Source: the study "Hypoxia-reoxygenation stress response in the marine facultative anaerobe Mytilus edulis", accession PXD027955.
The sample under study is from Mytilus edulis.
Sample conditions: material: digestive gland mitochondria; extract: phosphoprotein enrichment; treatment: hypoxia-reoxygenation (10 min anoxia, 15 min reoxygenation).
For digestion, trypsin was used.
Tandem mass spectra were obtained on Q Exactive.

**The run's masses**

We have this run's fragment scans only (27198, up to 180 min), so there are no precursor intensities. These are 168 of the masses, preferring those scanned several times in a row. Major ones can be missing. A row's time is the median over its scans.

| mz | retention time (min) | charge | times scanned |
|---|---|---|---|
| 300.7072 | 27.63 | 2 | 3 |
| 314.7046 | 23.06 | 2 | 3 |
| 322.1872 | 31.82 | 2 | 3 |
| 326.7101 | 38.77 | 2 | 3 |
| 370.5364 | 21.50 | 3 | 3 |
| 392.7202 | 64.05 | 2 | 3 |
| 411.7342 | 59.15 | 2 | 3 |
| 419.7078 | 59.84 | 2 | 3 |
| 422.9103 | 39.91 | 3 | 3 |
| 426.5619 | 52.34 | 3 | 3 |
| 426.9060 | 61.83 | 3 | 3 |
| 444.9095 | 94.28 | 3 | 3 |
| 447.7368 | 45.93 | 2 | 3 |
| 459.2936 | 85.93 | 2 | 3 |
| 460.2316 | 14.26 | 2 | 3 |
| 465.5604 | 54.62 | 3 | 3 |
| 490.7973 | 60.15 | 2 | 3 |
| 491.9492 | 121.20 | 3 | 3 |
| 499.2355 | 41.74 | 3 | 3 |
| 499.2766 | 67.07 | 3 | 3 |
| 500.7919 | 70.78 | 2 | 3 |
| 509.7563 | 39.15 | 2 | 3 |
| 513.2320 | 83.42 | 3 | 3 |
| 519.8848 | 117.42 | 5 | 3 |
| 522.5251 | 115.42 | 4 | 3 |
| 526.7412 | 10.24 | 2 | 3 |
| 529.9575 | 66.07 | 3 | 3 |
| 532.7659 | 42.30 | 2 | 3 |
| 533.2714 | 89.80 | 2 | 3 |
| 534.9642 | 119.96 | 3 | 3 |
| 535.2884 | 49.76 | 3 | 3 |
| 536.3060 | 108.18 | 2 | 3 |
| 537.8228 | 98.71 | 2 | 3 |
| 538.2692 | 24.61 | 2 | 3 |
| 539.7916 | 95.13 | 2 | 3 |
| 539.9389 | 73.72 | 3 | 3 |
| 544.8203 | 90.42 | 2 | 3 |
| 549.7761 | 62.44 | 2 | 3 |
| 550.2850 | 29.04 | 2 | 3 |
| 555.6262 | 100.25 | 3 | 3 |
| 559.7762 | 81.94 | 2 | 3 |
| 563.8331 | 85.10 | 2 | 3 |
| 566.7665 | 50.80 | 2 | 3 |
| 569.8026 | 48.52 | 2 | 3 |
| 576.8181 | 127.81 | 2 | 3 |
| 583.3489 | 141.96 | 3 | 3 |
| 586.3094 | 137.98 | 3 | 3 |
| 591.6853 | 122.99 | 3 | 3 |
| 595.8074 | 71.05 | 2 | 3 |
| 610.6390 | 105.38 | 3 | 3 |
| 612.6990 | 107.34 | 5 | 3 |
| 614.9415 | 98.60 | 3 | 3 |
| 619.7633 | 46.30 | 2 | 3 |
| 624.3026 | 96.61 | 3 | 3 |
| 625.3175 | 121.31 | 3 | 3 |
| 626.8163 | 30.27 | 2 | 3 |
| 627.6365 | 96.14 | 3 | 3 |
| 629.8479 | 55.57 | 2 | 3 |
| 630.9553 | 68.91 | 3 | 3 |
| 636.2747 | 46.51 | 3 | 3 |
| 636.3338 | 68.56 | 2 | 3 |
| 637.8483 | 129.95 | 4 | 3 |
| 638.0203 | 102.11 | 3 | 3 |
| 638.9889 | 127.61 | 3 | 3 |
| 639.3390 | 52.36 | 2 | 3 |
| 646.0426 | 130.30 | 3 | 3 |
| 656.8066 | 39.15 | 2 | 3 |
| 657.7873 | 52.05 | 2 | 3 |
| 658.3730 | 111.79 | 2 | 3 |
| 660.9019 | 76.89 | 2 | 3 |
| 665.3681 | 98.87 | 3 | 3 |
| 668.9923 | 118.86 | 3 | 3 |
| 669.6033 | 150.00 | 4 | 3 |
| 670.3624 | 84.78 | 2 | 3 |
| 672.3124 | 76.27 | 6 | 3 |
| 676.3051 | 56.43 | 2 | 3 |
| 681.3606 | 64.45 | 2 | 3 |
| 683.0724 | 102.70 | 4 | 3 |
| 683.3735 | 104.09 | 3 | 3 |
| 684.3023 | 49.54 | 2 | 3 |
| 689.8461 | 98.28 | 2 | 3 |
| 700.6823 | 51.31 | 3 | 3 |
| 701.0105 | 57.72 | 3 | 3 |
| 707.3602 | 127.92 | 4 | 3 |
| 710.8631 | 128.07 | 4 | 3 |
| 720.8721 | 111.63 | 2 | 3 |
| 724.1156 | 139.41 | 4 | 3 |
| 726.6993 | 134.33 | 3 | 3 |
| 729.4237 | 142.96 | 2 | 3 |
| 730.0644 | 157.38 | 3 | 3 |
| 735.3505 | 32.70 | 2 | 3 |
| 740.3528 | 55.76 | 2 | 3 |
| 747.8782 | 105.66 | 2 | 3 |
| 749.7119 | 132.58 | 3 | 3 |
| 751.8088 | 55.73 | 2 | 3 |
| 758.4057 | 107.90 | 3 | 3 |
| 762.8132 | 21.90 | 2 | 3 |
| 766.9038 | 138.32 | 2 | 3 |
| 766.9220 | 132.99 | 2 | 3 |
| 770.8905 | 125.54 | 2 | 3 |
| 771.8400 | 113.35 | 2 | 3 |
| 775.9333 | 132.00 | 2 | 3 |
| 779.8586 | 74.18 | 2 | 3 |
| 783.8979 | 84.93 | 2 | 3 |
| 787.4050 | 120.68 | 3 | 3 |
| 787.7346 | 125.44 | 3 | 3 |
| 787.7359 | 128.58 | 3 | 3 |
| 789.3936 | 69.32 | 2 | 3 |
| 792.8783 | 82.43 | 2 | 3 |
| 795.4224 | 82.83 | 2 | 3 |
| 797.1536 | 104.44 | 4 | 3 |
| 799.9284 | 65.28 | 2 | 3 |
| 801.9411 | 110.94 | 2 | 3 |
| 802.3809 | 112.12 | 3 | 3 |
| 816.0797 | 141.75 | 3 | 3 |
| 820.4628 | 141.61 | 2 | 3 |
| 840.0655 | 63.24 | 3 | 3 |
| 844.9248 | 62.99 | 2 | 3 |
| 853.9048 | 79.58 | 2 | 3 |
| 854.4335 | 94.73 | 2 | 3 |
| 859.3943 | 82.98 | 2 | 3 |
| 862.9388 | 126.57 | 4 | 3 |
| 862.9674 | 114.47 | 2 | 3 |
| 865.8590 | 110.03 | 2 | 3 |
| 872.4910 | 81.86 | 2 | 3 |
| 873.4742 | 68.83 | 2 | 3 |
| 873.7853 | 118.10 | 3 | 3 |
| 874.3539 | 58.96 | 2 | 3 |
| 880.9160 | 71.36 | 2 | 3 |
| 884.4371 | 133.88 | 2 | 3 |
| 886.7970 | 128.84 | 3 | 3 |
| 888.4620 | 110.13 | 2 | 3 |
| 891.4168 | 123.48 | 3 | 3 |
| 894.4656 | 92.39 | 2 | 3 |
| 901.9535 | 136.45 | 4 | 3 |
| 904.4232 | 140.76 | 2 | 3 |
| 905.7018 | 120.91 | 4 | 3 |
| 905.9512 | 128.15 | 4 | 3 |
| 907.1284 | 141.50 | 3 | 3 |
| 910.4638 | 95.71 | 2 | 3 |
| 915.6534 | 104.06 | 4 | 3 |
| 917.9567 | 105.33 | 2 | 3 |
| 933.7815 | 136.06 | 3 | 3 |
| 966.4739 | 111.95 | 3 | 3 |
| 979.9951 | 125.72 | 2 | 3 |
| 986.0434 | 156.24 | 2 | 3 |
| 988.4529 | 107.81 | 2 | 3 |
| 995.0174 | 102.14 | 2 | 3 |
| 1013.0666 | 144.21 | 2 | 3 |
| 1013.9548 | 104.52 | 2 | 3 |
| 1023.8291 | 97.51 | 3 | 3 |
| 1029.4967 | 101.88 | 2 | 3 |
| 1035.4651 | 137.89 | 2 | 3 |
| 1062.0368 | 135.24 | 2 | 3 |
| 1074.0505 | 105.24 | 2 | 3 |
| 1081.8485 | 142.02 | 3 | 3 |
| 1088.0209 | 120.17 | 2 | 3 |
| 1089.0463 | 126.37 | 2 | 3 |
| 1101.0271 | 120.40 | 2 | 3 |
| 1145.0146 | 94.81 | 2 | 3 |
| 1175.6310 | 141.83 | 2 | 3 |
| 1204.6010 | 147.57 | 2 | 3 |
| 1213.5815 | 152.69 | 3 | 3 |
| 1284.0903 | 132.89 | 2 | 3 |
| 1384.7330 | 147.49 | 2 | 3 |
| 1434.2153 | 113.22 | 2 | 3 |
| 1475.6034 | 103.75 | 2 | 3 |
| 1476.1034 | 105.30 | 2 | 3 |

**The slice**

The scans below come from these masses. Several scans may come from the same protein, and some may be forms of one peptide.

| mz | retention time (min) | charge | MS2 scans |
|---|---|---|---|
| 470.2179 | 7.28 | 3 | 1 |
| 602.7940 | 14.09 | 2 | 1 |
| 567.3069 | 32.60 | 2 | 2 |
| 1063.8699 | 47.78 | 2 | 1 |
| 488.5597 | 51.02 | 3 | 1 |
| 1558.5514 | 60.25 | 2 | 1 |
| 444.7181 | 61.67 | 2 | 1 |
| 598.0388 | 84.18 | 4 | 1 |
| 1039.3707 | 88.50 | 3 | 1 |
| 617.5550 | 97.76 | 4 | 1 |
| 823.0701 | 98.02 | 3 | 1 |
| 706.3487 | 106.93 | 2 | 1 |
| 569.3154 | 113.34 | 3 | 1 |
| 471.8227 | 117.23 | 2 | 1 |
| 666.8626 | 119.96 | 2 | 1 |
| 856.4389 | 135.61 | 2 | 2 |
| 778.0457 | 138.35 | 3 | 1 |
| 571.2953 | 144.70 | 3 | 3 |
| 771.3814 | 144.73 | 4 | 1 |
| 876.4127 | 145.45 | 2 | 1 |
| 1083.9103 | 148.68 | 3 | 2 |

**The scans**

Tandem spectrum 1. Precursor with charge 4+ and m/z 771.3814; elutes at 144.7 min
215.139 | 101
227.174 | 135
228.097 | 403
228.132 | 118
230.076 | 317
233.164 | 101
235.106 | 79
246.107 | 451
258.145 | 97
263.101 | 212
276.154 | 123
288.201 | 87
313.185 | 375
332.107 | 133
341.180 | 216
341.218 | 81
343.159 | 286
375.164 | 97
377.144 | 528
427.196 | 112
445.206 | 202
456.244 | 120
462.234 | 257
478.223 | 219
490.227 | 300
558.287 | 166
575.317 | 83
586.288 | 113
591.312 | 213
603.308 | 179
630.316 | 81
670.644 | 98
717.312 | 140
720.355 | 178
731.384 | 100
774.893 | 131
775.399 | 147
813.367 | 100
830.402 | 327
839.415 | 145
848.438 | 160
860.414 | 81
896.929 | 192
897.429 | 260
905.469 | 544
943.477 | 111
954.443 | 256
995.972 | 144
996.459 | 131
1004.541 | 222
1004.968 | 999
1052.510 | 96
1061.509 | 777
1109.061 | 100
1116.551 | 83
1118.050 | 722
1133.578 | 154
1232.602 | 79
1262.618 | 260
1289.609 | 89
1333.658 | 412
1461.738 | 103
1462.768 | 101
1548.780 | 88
Possible peptides:
* SGTIFDNILITDDESKAEEVGKELW[Oxidation]EK (low)
Assigned peaks:
1004.97: y17++
1061.51: y18++
905.47: y7+
377.14: int. FDN
246.11: b3+
1333.66: y11+
228.10: b3-H2O+
830.40: b8-H2O+
230.08: int. DN
490.23: int. IFDN
343.16: int. DNI
897.43: y15++ 13C
1262.62: y10+
954.44: y16++
1004.54: y8+
478.22: y3+
341.18: b4-H2O+
591.31: y4+
263.10: int. FD
445.21: int. ELW[Oxidation]
896.93: y15++
720.36: y5+
558.29: y9-H2O++
848.44: y6+
1133.58: y9+
775.40: y13++ 13C
839.42: y14++
995.97: y17-H2O++
717.31: b7-H2O+
227.17: int. IL
332.11: int. TDD
996.46: y17-NH3++
774.89: y13++
276.15: y2+
456.24: int. DNIL
228.13: int. NI
427.20: int. ELW[Oxidation]-H2O
943.48: b9-H2O+
1461.74: y12+
215.14: int. TI
731.38: y12++
258.15: y2-H2O+
1052.51: y18-H2O++
1548.78: y13+
1116.55: y9-NH3+
341.22: int. NIL
235.11: int. FD-CO

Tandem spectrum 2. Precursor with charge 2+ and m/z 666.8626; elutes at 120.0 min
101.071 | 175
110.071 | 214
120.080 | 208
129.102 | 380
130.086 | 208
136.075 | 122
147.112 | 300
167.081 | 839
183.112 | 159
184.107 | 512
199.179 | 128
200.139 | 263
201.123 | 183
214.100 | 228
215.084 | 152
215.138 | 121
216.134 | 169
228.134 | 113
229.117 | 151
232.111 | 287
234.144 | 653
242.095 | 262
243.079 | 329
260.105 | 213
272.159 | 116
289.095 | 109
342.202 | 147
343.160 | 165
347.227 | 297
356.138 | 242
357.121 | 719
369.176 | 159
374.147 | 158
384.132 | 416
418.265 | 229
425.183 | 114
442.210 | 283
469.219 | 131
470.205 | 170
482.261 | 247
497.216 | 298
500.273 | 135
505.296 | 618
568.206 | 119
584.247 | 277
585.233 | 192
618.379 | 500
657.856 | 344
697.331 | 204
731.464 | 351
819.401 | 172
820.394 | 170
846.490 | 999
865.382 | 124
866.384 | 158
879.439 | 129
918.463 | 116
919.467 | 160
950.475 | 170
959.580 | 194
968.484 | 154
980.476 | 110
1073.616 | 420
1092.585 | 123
Possible peptides:
* QMNIDLLSALSK (very high)
Assigned peaks:
846.49: y8+
357.12: b3-NH3+
234.14: y2+
505.30: y5+
618.38: y6+
1073.62: y10+
129.10: y1-H2O+
731.46: y7+
657.86: p-H2O++
243.08: b2-NH3+
147.11: y1+
347.23: y3+
232.11: a2+
584.25: b5-H2O+
200.14: int. NI-CO
242.10: b2-H2O+
356.14: b3-H2O+
418.27: y4+
260.11: b2+
130.09: y1-NH3+
697.33: b6-H2O+
959.58: y9+
585.23: b5-NH3+
201.12: int. LS
101.07: a1+
470.21: b4-NH3+
216.13: y2-H2O+
343.16: int. NID
183.11: int. LS-H2O
374.15: b3+
968.48: b9-H2O+
229.12: int. ID
342.20: int. IDL
469.22: b4-H2O+
272.16: int. LSA
228.13: int. NI
Likely interfering peptide: DMHIPVGDLVVGDIC[Carbamidomethyl]QVK (3+, m/z 665.67): b3+ 384.13, b4+ 497.22, y7+ 819.40, b8+ 865.38, y8+ 918.46

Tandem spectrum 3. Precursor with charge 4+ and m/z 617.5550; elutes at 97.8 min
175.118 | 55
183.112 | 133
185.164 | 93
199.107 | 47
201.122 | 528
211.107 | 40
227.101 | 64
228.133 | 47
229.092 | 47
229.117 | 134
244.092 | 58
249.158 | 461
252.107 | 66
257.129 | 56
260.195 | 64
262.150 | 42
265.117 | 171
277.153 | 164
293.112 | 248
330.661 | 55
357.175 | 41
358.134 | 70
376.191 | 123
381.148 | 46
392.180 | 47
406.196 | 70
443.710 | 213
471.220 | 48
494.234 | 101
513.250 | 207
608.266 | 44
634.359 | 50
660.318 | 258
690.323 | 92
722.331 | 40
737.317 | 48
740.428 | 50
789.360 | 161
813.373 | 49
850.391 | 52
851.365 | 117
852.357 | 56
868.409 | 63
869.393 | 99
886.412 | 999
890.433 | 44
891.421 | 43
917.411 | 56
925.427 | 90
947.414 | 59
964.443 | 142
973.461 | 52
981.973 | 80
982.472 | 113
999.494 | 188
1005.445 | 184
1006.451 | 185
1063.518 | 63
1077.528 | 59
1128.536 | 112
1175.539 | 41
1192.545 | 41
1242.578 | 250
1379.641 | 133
Possible peptides:
* IYEVLNNELHNELPEFHNSR (very high)
Assigned peaks:
886.41: y7+
201.12: int. EV-CO
249.16: a2+
660.32: y5+
1242.58: y10+
293.11: int. YE
443.71: y7++
513.25: y4+
999.49: y8+
265.12: int. YE-CO
277.15: b2+
789.36: y6+
229.12: int. EV
1379.64: y11+
376.19: y3+
982.47: y8-NH3+
1128.54: y9+
494.23: int. NELH
869.39: y7-NH3+
690.32: y11++
925.43: y15++
981.97: y16++
358.13: int. NNE
406.20: b3+
252.11: int. HN
227.10: int. PE
868.41: y14++
244.09: int. NE
257.13: y4++
175.12: y1+
330.66: y5++
973.46: y16-NH3++
471.22: int. LNNE
229.09: int. NN
199.11: int. PE-CO
392.18: int. YEV
228.13: int. LN
381.15: int. HNE
262.15: y2+
357.18: int. NEL
211.11: int. EV-H2O

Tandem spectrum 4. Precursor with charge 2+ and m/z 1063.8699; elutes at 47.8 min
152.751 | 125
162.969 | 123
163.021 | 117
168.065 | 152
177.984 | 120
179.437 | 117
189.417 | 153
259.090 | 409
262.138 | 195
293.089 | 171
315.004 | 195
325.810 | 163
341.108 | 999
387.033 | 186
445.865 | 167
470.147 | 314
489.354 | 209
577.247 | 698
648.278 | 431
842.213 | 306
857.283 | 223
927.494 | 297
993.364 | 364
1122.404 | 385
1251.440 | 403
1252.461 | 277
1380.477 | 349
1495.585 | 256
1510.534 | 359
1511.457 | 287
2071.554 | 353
Possible peptides:
* EGGDEEEEEEDDDAGEEDK as its M+1 isotope (high)
Assigned peaks:
341.11: b4-H2O+
577.25: y5+
648.28: y6+
259.09: int. EE
1251.44: y11+
1122.40: y10+
993.36: y9+
1380.48: y12+
470.15: b5-H2O+
857.28: b8-H2O+
262.14: y2+

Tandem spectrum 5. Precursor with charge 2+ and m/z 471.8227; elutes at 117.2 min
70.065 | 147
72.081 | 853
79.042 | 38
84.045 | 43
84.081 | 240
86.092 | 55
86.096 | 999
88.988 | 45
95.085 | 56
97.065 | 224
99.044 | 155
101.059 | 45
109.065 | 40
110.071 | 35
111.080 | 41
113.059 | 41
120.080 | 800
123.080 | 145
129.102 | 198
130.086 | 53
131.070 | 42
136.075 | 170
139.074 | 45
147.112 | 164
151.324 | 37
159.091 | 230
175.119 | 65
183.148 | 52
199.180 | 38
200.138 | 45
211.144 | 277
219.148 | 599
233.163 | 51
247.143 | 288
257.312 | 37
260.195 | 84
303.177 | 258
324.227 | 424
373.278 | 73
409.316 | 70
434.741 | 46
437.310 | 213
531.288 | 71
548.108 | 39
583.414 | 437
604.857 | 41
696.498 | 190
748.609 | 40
Possible peptides:
* VFLPLLLK (very high)
Assigned peaks:
86.10: imm(L/I)
72.08: imm(V)
120.08: imm(F)
219.15: a2+
583.41: y5+
324.23: int. LPL
247.14: b2+
211.14: int. LP
84.08: imm(K-NH3)
437.31: int. LPLL
129.10: y1-H2O+
696.50: y6+
147.11: y1+
70.07: imm(P)
260.20: y2+
373.28: y3+
130.09: y1-NH3+
183.15: int. LP-CO

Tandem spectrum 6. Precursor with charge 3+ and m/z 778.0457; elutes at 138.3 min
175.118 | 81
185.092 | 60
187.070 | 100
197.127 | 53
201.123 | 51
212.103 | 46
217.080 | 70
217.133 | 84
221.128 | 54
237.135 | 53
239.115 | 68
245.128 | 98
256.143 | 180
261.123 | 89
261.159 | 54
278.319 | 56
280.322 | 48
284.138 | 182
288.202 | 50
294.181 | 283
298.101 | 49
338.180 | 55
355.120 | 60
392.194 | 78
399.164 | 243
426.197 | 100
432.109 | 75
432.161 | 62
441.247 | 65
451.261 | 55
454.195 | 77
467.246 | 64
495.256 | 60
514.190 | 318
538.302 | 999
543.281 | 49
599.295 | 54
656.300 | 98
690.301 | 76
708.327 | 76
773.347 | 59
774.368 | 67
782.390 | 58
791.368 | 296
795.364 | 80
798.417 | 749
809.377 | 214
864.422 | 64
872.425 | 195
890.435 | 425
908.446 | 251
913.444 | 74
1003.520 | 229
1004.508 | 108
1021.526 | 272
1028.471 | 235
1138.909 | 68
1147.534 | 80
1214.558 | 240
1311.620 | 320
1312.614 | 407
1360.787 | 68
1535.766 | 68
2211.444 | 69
Possible peptides:
* EGEGVVHTVIPWDDPYPFFK (very high)
Assigned peaks:
538.30: y4+
798.42: y6+
890.44: b9-H2O+
514.19: int. PWDD
791.37: b8-H2O+
294.18: y2+
1021.53: b10+
908.45: b9+
399.16: int. PWD
1214.56: y9+
1028.47: y8+
1003.52: b10-H2O+
809.38: b8+
872.43: y14-H2O++
284.14: int. PW
256.14: int. PW-CO
187.07: b2+
656.30: y10++
245.13: int. PF
261.12: int. PY
217.13: int. PF-CO
392.19: int. PFF
454.20: b5-H2O+
708.33: b7+
913.44: y7+
239.12: int. HT
441.25: y3+
355.12: b4-H2O+
338.18: int. VHT
221.13: y3++
237.14: int. VH
201.12: int. TV
298.10: b3-H2O+

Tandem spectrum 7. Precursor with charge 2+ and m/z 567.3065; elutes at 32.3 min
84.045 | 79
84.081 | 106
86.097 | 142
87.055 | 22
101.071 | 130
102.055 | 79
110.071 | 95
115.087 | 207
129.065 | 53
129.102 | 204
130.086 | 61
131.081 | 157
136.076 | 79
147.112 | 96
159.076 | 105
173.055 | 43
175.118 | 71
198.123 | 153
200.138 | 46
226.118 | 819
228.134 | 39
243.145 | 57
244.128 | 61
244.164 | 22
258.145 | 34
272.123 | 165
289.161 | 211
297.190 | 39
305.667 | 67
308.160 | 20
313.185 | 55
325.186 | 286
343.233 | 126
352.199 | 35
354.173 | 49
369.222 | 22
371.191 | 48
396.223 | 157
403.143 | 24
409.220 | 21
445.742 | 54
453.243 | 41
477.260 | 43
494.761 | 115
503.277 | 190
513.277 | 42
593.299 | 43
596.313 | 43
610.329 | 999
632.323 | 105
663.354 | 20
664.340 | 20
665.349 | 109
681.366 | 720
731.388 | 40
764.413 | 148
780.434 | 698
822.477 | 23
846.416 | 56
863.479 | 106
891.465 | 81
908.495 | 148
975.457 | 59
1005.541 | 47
Possible peptides:
* GAPQVAPSGPPR (very high)
Assigned peaks:
610.33: y6+
226.12: b3+
681.37: y7+
780.43: y8+
325.19: int. PQV
503.28: y10++
396.22: int. APQV
198.12: a3+
908.50: y9+
101.07: a2+
494.76: y10-NH3++
891.47: y9-NH3+
84.05: imm(Q-NH3)
175.12: y1+
305.67: y6++
445.74: y9-H2O++
129.07: b2+
354.17: b4+
1005.54: y10+
200.14: int. QV-CO
593.30: y6-NH3+
513.28: y5+
453.24: b5+
228.13: int. QV
352.20: y3-NH3+
369.22: y3+
409.22: y4-NH3+
663.35: y7-H2O+
664.34: y7-NH3+

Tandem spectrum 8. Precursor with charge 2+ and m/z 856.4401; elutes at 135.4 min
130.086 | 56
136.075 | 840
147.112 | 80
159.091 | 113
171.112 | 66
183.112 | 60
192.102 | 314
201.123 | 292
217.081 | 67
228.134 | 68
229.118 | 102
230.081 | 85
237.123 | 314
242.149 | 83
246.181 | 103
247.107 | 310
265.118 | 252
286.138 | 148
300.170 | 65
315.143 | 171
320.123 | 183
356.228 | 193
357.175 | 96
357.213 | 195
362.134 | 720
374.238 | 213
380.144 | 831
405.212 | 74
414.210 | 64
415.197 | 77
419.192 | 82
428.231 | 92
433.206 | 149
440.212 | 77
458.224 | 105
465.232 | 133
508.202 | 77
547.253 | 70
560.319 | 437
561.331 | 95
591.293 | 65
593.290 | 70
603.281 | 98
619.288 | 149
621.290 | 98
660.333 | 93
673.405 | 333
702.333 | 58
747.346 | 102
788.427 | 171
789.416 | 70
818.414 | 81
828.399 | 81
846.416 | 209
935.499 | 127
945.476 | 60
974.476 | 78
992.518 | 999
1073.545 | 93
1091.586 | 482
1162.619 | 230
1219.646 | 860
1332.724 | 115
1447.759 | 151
Possible peptides:
* YTDIGAVGFDLWQVK (very high)
Assigned peaks:
992.52: y8+
1219.65: y11+
136.08: imm(Y)
380.14: b3+
362.13: b3-H2O+
1091.59: y9+
560.32: y4+
673.41: y5+
237.12: a2+
247.11: b2-H2O+
201.12: int. DI-CO
265.12: b2+
1162.62: y10+
374.24: y3+
357.21: y3-NH3+
356.23: y3-H2O+
320.12: int. GFD
788.43: y6+
315.14: int. WQ
1447.76: y13+
433.21: int. GFDL
286.14: int. DIG
935.50: y7+
1332.72: y12+
159.09: imm(W)
246.18: y2+
229.12: int. DI
603.28: b6-H2O+
621.29: b6+
357.18: int. DIGA
428.23: int. LWQ
242.15: int. IGA
419.19: int. VGFD
147.11: y1+
415.20: int. DLW
593.29: a6+
228.13: int. QV
217.08: int. TD
171.11: int. IG
300.17: int. LW
414.21: int. WQV
130.09: y1-NH3+

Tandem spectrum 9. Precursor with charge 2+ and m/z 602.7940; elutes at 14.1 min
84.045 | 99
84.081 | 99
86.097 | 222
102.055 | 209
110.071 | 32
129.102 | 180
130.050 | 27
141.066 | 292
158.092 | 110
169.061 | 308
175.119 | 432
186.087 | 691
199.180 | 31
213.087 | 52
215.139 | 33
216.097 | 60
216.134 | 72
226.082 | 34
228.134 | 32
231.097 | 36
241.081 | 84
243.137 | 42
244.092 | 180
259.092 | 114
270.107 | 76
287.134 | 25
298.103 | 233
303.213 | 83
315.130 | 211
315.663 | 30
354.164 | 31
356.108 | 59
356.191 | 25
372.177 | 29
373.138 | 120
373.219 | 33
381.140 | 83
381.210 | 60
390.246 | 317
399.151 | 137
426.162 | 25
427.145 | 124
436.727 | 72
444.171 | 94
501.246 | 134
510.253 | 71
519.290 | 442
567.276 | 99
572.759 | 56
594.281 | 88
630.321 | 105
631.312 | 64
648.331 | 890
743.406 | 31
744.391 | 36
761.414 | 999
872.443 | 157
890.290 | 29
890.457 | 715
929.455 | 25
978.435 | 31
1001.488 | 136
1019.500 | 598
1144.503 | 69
Possible peptides:
* ANEELEESKR (very high)
Assigned peaks:
761.41: y6+
648.33: y5+
890.46: y7+
186.09: b2+
1019.50: y8+
519.29: y4+
175.12: y1+
390.25: y3+
169.06: b2-NH3+
298.10: b3-NH3+
86.10: imm(L/I)
315.13: b3+
102.06: imm(E)
244.09: int. NE
872.44: y7-H2O+
1001.49: y8-H2O+
501.25: y8-H2O++
427.15: b4-NH3+
373.14: int. NEE
259.09: int. EE
158.09: a2+
630.32: y5-H2O+
567.28: y9++
84.05: imm(E-H2O)
84.08: imm(K-NH3)
444.17: b4+
594.28: p-NH3++
241.08: int. EE-H2O
303.21: y2+
216.13: int. SK
436.73: y7-H2O++
510.25: y8++
381.21: y6++
216.10: int. NE-CO
744.39: y6-NH3+
231.10: int. EE-CO
226.08: int. NE-H2O
373.22: y3-NH3+
743.41: y6-H2O+
354.16: int. EEL-H2O
315.66: y5-H2O++
372.18: int. EEL
287.13: a3+
426.16: b4-H2O+

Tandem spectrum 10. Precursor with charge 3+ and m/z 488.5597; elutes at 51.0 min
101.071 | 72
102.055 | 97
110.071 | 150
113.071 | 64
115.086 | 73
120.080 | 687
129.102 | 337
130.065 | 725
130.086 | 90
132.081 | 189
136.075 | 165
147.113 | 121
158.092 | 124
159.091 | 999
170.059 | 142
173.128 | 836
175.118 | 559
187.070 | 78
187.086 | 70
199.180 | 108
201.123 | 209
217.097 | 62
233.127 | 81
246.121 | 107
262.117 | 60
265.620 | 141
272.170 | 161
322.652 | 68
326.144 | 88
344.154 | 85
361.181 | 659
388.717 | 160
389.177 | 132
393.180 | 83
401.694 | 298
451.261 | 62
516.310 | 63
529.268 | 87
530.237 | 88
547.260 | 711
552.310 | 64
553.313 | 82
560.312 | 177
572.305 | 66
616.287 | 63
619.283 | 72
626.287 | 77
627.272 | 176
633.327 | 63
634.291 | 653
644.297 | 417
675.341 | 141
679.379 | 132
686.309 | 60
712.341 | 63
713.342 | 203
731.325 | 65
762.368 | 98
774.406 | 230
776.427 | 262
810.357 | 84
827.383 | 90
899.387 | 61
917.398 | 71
Possible peptides:
* KRDEDWSWGER (very high)
Assigned peaks:
159.09: imm(W)
547.26: y4+
361.18: y3+
634.29: y5+
175.12: y1+
644.30: b5+
627.27: b5-NH3+
265.62: y4-NH3++
158.09: y1-NH3+
102.06: imm(E)
530.24: y4-NH3+
529.27: b4+
344.15: y3-NH3+
187.07: int. GE
626.29: b5-H2O+
917.40: b7+
322.65: b5++
616.29: y5-H2O+

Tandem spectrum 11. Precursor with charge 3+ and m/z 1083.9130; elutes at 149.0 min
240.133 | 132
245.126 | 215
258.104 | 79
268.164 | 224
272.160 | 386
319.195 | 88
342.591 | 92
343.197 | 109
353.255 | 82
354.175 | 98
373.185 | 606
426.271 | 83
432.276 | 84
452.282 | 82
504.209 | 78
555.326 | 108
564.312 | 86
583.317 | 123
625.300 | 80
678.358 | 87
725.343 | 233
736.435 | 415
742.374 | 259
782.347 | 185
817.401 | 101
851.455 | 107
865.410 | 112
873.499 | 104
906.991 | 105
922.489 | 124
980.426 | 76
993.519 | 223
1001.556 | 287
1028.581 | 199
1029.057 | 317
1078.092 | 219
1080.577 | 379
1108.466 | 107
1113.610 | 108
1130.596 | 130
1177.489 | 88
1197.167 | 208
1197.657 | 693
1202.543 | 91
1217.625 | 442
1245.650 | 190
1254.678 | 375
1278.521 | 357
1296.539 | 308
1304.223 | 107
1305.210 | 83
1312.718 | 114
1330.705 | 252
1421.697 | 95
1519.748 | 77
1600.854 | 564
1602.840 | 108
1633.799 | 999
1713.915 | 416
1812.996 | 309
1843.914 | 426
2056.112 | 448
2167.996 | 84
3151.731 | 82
Possible peptides: unassigned

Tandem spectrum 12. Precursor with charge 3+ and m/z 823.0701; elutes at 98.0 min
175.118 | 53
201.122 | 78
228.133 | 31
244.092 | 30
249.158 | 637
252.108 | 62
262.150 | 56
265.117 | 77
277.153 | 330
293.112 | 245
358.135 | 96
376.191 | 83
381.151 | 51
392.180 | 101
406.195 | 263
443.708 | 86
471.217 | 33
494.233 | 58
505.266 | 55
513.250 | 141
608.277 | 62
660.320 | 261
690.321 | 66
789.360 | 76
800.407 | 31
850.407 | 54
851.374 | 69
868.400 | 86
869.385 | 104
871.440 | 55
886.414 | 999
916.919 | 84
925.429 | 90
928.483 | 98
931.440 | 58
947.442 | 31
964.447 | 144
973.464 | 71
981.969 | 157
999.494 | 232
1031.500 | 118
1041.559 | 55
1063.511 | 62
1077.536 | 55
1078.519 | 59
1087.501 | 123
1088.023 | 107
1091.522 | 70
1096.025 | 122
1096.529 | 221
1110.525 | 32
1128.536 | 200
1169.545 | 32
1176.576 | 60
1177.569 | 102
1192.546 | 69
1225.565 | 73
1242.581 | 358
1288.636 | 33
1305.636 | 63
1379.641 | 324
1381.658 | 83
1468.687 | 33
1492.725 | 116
The same neutral mass as scan 3, at another charge and at about the same time. Recurring here: scan 3's y8+, y9+, y10+, y11+, y11++, y14++, y15++ and y16++.
Possible peptides:
* IYEVLNNELHNELPEFHNSR (very high)
Assigned peaks:
886.41: y7+
249.16: a2+
1242.58: y10+
277.15: b2+
1379.64: y11+
406.20: b3+
660.32: y5+
293.11: int. YE
999.49: y8+
1096.53: y18++ 13C
1128.54: y9+
981.97: y16++
513.25: y4+
1087.50: y18-NH3++
1096.03: y18++
1031.50: y17++
1492.73: y12+
869.39: y7-NH3+
1177.57: y19++
392.18: int. YEV
358.14: int. NNE
925.43: y15++
868.40: y14++
443.71: y7++
916.92: y15-NH3++
376.19: y3+
265.12: int. YE-CO
789.36: y6+
1225.57: y10-NH3+
973.46: y16-NH3++
690.32: y11++
252.11: int. HN
494.23: int. NELH
262.15: y2+
505.27: b4+
175.12: y1+
381.15: int. HNE
471.22: int. LNNE
1468.69: b12+
1110.53: y9-H2O+
228.13: int. LN
244.09: int. NE

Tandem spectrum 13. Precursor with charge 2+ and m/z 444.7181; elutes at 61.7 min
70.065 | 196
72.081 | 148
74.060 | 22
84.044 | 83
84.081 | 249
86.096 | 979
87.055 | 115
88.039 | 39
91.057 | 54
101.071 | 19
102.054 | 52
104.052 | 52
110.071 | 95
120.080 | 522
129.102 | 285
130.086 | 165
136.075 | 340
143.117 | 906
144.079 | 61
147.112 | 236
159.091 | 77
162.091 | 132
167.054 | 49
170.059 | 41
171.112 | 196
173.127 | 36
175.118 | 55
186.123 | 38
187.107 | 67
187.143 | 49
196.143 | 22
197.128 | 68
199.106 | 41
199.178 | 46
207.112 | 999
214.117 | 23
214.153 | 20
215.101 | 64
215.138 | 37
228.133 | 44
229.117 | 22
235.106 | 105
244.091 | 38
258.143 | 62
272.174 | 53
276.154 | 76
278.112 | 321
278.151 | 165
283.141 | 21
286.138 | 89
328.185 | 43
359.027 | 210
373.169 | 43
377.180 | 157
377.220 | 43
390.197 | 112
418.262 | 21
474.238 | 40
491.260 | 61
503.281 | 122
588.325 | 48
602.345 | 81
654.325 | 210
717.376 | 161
Possible peptides:
* SFYNVMK (very high)
Assigned peaks:
207.11: a2+
120.08: imm(F)
136.08: imm(Y)
129.10: y1-H2O+
84.08: imm(K-NH3)
147.11: y1+
654.33: y5+
278.15: y2+
130.09: y1-NH3+
377.18: int. YNV
72.08: imm(V)
87.06: imm(N)
235.11: b2+
491.26: y4+
104.05: imm(M)
377.22: y3+
474.24: y4-NH3+

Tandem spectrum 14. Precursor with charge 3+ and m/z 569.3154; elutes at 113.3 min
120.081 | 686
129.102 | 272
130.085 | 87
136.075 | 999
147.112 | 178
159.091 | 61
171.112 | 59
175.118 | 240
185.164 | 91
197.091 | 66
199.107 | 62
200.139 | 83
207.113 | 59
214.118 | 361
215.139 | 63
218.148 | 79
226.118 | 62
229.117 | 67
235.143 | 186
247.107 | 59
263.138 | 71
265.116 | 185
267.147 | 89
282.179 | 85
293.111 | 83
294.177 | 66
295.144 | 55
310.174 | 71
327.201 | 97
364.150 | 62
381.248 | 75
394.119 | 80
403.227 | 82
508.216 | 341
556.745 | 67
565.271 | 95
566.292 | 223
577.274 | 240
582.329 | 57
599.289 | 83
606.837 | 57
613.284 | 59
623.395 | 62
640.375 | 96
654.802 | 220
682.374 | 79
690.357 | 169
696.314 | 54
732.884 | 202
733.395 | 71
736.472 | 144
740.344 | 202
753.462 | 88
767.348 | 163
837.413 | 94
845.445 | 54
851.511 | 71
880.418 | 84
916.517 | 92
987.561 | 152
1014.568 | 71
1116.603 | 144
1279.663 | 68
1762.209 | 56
Possible peptides:
* VNLVYEAYIHALTAK as its M+1 isotope (very high)
Assigned peaks:
136.08: imm(Y)
214.12: b2+
129.10: y1-H2O+
147.11: y1+
987.56: y9+
1116.60: y10+
327.20: b3+
640.38: y6+
916.52: y8+
753.46: y7+
130.09: y1-NH3+
200.14: y2-H2O+
218.15: y2+
310.17: b3-NH3+
1279.66: y11+
197.09: b2-NH3+
364.15: int. YEA

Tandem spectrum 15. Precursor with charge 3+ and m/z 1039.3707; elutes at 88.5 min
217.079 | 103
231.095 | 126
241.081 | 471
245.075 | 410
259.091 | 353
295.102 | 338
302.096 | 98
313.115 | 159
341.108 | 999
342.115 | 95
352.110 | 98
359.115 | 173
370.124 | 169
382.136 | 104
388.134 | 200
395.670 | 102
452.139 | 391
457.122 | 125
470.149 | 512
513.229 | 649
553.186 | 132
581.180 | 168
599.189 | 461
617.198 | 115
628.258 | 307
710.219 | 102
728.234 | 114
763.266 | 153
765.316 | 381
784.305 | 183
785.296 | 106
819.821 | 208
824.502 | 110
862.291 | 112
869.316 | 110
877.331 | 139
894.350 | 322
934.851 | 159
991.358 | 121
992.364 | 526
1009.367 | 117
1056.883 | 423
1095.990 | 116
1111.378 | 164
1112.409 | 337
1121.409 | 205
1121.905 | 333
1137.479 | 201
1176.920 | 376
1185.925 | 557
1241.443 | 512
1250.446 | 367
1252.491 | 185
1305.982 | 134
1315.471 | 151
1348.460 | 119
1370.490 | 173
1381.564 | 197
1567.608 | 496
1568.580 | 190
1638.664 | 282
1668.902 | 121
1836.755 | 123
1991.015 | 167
Possible peptides:
* EGGDEEEEEEDDDAGEEDKDEHDHDEL (very high)
Assigned peaks:
341.11: b4-H2O+
513.23: y4+
1185.93: y20++
992.36: y17++
470.15: b5-H2O+
1241.44: y21-H2O++
1567.61: y13+
241.08: int. EE-H2O
599.19: b6-H2O+
1056.88: y18++
245.08: int. DE
765.32: y6+
1176.92: y20-H2O++
1250.45: y21++
259.09: int. EE
1112.41: y19-H2O++
1121.91: y19++ 13C
894.35: y7+
628.26: y5+
1638.66: y14+
819.82: y14++
1121.41: y19++
1137.48: y9+
388.13: int. EEE
1381.56: y11+
1252.49: y10+
784.31: y13++
1370.49: y23-H2O++
359.12: b4+
370.12: int. EEE-H2O
934.85: y16++
877.33: y15++
1305.98: y22-H2O++
231.10: int. EE-CO
991.36: y8-H2O+
1009.37: y8+
617.20: b6+
728.23: b7-H2O+
382.14: int. DEH
217.08: int. DE-CO
302.10: int. GDE

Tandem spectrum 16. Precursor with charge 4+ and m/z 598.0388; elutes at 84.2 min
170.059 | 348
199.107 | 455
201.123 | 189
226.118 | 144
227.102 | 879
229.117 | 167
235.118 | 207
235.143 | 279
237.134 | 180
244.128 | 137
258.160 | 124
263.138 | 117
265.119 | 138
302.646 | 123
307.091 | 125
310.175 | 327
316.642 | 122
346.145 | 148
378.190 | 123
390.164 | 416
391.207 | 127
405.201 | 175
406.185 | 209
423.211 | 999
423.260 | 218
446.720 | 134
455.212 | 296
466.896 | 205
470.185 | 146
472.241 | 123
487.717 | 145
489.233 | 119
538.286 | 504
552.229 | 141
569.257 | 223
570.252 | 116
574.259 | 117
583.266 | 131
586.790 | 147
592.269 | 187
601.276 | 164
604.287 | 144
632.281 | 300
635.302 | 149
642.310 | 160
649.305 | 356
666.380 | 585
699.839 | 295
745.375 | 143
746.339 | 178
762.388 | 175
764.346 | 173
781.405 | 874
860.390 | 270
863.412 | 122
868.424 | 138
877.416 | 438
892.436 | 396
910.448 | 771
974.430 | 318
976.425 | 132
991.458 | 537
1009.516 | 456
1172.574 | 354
Possible peptides:
* WVHPEIDNPEYVEDKDLYK (very high)
Assigned peaks:
423.21: b3+
227.10: int. PE
781.41: y6+
910.45: y7+
666.38: y5+
991.46: b8+
538.29: y4+
1009.52: y8+
199.11: int. PE-CO
877.42: b7+
390.16: int. PEY
892.44: y7-H2O+
649.31: b5+
1172.57: y9+
310.18: y2+
974.43: b8-NH3+
455.21: int. PEID
699.84: y11++
235.14: int. YV-CO
569.26: int. PEIDN
423.26: y3+
235.12: int. HP
466.90: y11+++
201.12: int. ID-CO
237.13: int. VH
762.39: b6+
405.20: b3-H2O+
229.12: int. ID
642.31: y10-H2O++
586.79: y9++
487.72: b8-NH3++
244.13: int. DK
446.72: y7-H2O++
391.21: y6++
258.16: a2+
472.24: int. VEDK
489.23: int. PEYV
263.14: int. YV

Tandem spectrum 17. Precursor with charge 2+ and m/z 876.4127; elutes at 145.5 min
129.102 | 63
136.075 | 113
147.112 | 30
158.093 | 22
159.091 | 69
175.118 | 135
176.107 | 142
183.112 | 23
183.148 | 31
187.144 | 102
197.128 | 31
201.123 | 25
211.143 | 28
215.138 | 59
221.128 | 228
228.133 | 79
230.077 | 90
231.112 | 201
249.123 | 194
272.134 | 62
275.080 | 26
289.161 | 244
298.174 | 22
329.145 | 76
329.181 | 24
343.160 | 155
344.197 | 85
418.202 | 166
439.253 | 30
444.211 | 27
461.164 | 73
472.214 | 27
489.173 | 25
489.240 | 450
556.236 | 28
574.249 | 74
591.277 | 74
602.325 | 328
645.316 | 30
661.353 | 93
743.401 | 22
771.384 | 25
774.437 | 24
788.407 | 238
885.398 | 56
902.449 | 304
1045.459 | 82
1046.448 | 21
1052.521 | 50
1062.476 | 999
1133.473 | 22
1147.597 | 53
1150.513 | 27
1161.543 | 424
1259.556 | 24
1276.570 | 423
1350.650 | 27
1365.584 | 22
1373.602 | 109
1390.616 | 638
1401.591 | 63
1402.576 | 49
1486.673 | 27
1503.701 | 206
Possible peptides:
* FTINDVC[Carbamidomethyl]NWLAENR (very high)
Assigned peaks:
1062.48: y8+
1390.62: y11+
489.24: y4+
1161.54: y9+
1276.57: y10+
602.33: y5+
902.45: y7+
289.16: y2+
788.41: y6+
221.13: a2+
1503.70: y12+
231.11: b2-H2O+
249.12: b2+
418.20: y3+
343.16: int. IND
175.12: y1+
187.14: int. TI-CO
230.08: int. ND
344.20: b3-H2O+
1045.46: y8-NH3+
228.13: int. IN
329.15: int. NDV
574.25: b5-NH3+
591.28: b5+
159.09: imm(W)
272.13: y2-NH3+
215.14: int. TI
197.13: int. TI-H2O
1486.67: y12-NH3+
444.21: int. TIND
472.21: y4-NH3+
275.08: int. C[Carbamidomethyl]N
489.17: int. NDVC[Carbamidomethyl]
771.38: y6-NH3+
329.18: int. TIN
1259.56: y10-NH3+
1133.47: b9-NH3+
158.09: y1-NH3+

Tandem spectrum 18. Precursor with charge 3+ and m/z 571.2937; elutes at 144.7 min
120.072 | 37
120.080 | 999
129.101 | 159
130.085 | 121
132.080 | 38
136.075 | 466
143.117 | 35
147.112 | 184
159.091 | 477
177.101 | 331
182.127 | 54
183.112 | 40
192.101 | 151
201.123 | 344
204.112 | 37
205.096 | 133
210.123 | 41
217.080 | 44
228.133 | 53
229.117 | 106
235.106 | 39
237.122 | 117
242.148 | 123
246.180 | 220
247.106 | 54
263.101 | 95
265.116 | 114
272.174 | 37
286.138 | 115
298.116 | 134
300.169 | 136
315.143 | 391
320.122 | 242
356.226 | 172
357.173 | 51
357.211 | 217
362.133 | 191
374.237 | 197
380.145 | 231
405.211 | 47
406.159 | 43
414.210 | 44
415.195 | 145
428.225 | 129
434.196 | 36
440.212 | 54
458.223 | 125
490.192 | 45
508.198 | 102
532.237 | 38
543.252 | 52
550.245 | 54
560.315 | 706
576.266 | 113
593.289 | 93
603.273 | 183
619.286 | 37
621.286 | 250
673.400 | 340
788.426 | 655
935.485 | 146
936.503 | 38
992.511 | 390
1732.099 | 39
The same neutral mass as scan 8, at another charge, but 9 min later. The peaks in common include scan 8's y1+, y2+, y3+, y4+, y5+, y6+, y7+ and y8+.
Possible peptides:
* YTDIGAVGFDLWQVK (very high)
Assigned peaks:
120.08: imm(F)
560.32: y4+
788.43: y6+
159.09: imm(W)
136.08: imm(Y)
315.14: int. WQ
992.51: y8+
201.12: int. DI-CO
673.40: y5+
177.10: int. GF-CO
621.29: b6+
320.12: int. GFD
380.15: b3+
246.18: y2+
357.21: y3-NH3+
374.24: y3+
362.13: b3-H2O+
147.11: y1+
603.27: b6-H2O+
356.23: y3-H2O+
129.10: y1-H2O+
935.49: y7+
415.20: int. DLW
300.17: int. LW
205.10: int. GF
428.23: int. LWQ
242.15: int. IGA
130.09: y1-NH3+
237.12: a2+
286.14: int. DIG
265.12: b2+
229.12: int. DI
263.10: int. FD
593.29: a6+
247.11: b2-H2O+
550.25: b5+
228.13: int. QV
543.25: int. DLWQ
357.17: int. DIGA
217.08: int. TD
414.21: int. WQV
235.11: int. FD-CO
532.24: b5-H2O+
272.17: int. LW-CO

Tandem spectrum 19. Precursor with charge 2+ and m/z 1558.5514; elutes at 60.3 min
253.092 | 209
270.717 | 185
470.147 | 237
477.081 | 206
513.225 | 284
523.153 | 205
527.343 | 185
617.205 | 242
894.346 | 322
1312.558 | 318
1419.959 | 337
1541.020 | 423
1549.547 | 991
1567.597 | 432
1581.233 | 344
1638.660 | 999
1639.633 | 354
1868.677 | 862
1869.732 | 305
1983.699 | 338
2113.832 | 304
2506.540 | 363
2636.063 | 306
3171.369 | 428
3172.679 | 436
The same neutral mass as scan 15, in a different charge state, but 28 min earlier. Shared peaks include that scan's b6+, y4+, y7+, y13+ and y14+.
Possible peptides:
* EGGDEEEEEEDDDAGEEDKDEHDHDEL (high)
Assigned peaks:
1638.66: y14+
1549.55: p-H2O++
1868.68: y16+
1567.60: y13+
1983.70: y17+
1419.96: b25-NH3++
894.35: y7+
513.23: y4+
617.21: b6+
470.15: b5-H2O+
253.09: int. HD

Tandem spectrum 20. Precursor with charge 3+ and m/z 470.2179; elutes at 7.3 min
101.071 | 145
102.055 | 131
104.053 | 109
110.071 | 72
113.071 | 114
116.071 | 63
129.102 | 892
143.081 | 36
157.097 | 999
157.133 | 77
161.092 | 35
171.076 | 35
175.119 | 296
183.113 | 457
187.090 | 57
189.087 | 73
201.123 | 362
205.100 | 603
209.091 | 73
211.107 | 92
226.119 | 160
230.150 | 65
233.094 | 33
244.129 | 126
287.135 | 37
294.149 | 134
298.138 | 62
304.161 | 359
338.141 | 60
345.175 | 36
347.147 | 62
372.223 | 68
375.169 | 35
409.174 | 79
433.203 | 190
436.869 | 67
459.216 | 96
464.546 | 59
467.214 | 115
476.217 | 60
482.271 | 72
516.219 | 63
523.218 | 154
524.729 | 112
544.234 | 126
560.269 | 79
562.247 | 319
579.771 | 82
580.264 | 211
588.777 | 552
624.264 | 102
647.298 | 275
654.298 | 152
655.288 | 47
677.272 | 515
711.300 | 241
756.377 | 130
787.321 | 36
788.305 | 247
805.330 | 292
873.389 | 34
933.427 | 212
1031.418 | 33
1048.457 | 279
Possible peptides:
* TMKDKQDEEER (very high)
Assigned peaks:
205.10: a2+
588.78: y9++
677.27: y5+
304.16: y2+
562.25: y4+
175.12: y1+
805.33: y6+
1048.46: y8+
788.31: y6-NH3+
933.43: y7+
580.26: y9-NH3++
433.20: y3+
654.30: y10++
101.07: imm(Q)
294.15: b5-NH3++
102.06: imm(E)
244.13: int. KD
544.23: y4-H2O+
467.21: y7++
524.73: y8++
104.05: imm(M)
579.77: y9-H2O++
372.22: int. KDK
516.22: y8-NH3++
476.22: b4+
464.55: p-NH3+++
287.14: y2-NH3+
787.32: y6-H2O+
375.17: int. MKD
233.09: b2+
1031.42: y8-NH3+

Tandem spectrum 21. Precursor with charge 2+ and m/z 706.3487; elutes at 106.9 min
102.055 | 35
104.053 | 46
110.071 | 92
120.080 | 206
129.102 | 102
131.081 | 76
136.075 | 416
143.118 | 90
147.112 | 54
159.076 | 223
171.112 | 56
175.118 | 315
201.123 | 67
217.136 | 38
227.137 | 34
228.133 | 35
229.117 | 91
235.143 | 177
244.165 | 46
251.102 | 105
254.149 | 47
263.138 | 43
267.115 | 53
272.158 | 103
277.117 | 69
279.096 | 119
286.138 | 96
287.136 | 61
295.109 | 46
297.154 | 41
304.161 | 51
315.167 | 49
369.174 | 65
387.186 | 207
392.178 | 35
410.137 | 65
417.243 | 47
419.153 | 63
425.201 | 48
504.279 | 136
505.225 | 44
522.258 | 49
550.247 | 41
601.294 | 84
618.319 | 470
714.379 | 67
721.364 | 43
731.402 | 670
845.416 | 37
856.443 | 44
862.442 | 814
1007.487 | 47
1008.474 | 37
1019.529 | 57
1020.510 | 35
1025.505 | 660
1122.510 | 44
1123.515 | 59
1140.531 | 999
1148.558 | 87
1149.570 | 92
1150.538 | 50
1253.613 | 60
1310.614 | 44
Possible peptides:
* TGIDYMINSIER (very high)
Assigned peaks:
1140.53: y9+
862.44: y7+
731.40: y6+
1025.51: y8+
618.32: y5+
136.08: imm(Y)
175.12: y1+
159.08: b2+
387.19: b4+
504.28: y4+
279.10: int. DY
251.10: int. DY-CO
272.16: b3+
286.14: int. GID
229.12: int. ID
143.12: int. GI-CO
601.29: y5-NH3+
131.08: a2+
714.38: y6-NH3+
201.12: int. SI
369.17: b4-H2O+
410.14: int. DYM
287.14: y2-NH3+
1253.61: y10+
1123.52: y9-NH3+
171.11: int. GI
267.12: int. YM-CO
304.16: y2+
522.26: a5+
315.17: int. INS
1007.49: y8-H2O+
254.15: b3-H2O+
417.24: y3+
244.17: a3+
104.05: imm(M)
295.11: int. YM
550.25: b5+
297.15: int. INS-H2O
845.42: y7-NH3+
1008.47: y8-NH3+
392.18: int. IDY
228.13: int. IN
102.06: imm(E)

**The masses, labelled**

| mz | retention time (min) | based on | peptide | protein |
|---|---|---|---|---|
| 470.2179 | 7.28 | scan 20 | TMKDKQDEEER | Calreticulin (A0A8S3R7D4) |
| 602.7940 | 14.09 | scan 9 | ANEELEESKR | AMPH (A0A8S3R7Y7) |
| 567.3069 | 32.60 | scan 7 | GAPQVAPSGPPR | SAM domain-containing protein (A0A8S3PYR3) |
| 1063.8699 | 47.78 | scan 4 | EGGDEEEEEEDDDAGEEDK as its M+1 isotope | Calreticulin (A0A8S3R7D4) |
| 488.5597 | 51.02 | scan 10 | KRDEDWSWGER | GIF (A0A8S3S0R7) |
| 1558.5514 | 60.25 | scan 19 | EGGDEEEEEEDDDAGEEDKDEHDHDEL | Calreticulin (A0A8S3R7D4) |
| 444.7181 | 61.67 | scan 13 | SFYNVMK | AMPH (A0A8S3R7Y7) |
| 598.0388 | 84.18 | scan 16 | WVHPEIDNPEYVEDKDLYK | Calreticulin (A0A8S3R7D4) |
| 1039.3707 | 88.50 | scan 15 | EGGDEEEEEEDDDAGEEDKDEHDHDEL | Calreticulin (A0A8S3R7D4) |
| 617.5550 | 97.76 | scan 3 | IYEVLNNELHNELPEFHNSR | AMPH (A0A8S3R7Y7) |
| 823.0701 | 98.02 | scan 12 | IYEVLNNELHNELPEFHNSR | AMPH (A0A8S3R7Y7) |
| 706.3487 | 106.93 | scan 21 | TGIDYMINSIER | GIF (A0A8S3S0R7) |
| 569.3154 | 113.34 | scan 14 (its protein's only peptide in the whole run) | VNLVYEAYIHALTAK as its M+1 isotope | Uncharacterized protein (A0A8S3QY86) (rests on one peptide) |
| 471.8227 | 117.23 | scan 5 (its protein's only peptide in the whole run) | VFLPLLLK | Uncharacterized protein (A0A8S3QY86) (rests on one peptide) |
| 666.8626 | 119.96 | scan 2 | QMNIDLLSALSK | GIF (A0A8S3S0R7) |
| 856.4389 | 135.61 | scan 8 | YTDIGAVGFDLWQVK | Calreticulin (A0A8S3R7D4) |
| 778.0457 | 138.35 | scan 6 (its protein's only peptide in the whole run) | EGEGVVHTVIPWDDPYPFFK | Sperm-associated antigen 17 (A0A8S3TML4) (rests on one peptide) |
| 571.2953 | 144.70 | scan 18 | YTDIGAVGFDLWQVK | Calreticulin (A0A8S3R7D4) |
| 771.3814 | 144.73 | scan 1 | SGTIFDNILITDDESKAEEVGKELW[Oxidation]EK (uncertain) | Calreticulin (A0A8S3R7D4), if the peptide is right |
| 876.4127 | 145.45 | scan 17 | FTINDVC[Carbamidomethyl]NWLAENR | SAM domain-containing protein (A0A8S3PYR3) |
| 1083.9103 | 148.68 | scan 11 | no label | - |

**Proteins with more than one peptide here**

- Scans 2, 10 and 21: 3 peptides of GIF (MEDL_28528, A0A8S3S0R7). These scans cover residues 60-70, 100-111 and 268-279 of its 427 residues.
- Scans 3, 9, 12 and 13: 3 peptides of AMPH (MEDL_17398, A0A8S3R7Y7). These scans cover residues 7-13 and 98-127 of its 539 residues.
- Scans 4, 8, 15, 16, 18, 19 and 20: 5 peptides of Calreticulin (MEDL_18512, A0A8S3R7D4). These scans cover residues 289-322, 356-366 and 386-412 of its 412 residues. Scan 1 may belong here too.
- Scans 5 and 14: 2 peptides of Uncharacterized protein (MEDL_16650, A0A8S3QY86). These scans cover residues 193-200 and 308-322 of its 365 residues.
- Scans 7 and 17: 2 peptides of SAM domain-containing protein (MEDL_4681, A0A8S3PYR3). These scans cover residues 14-27 and 223-234 of its 441 residues.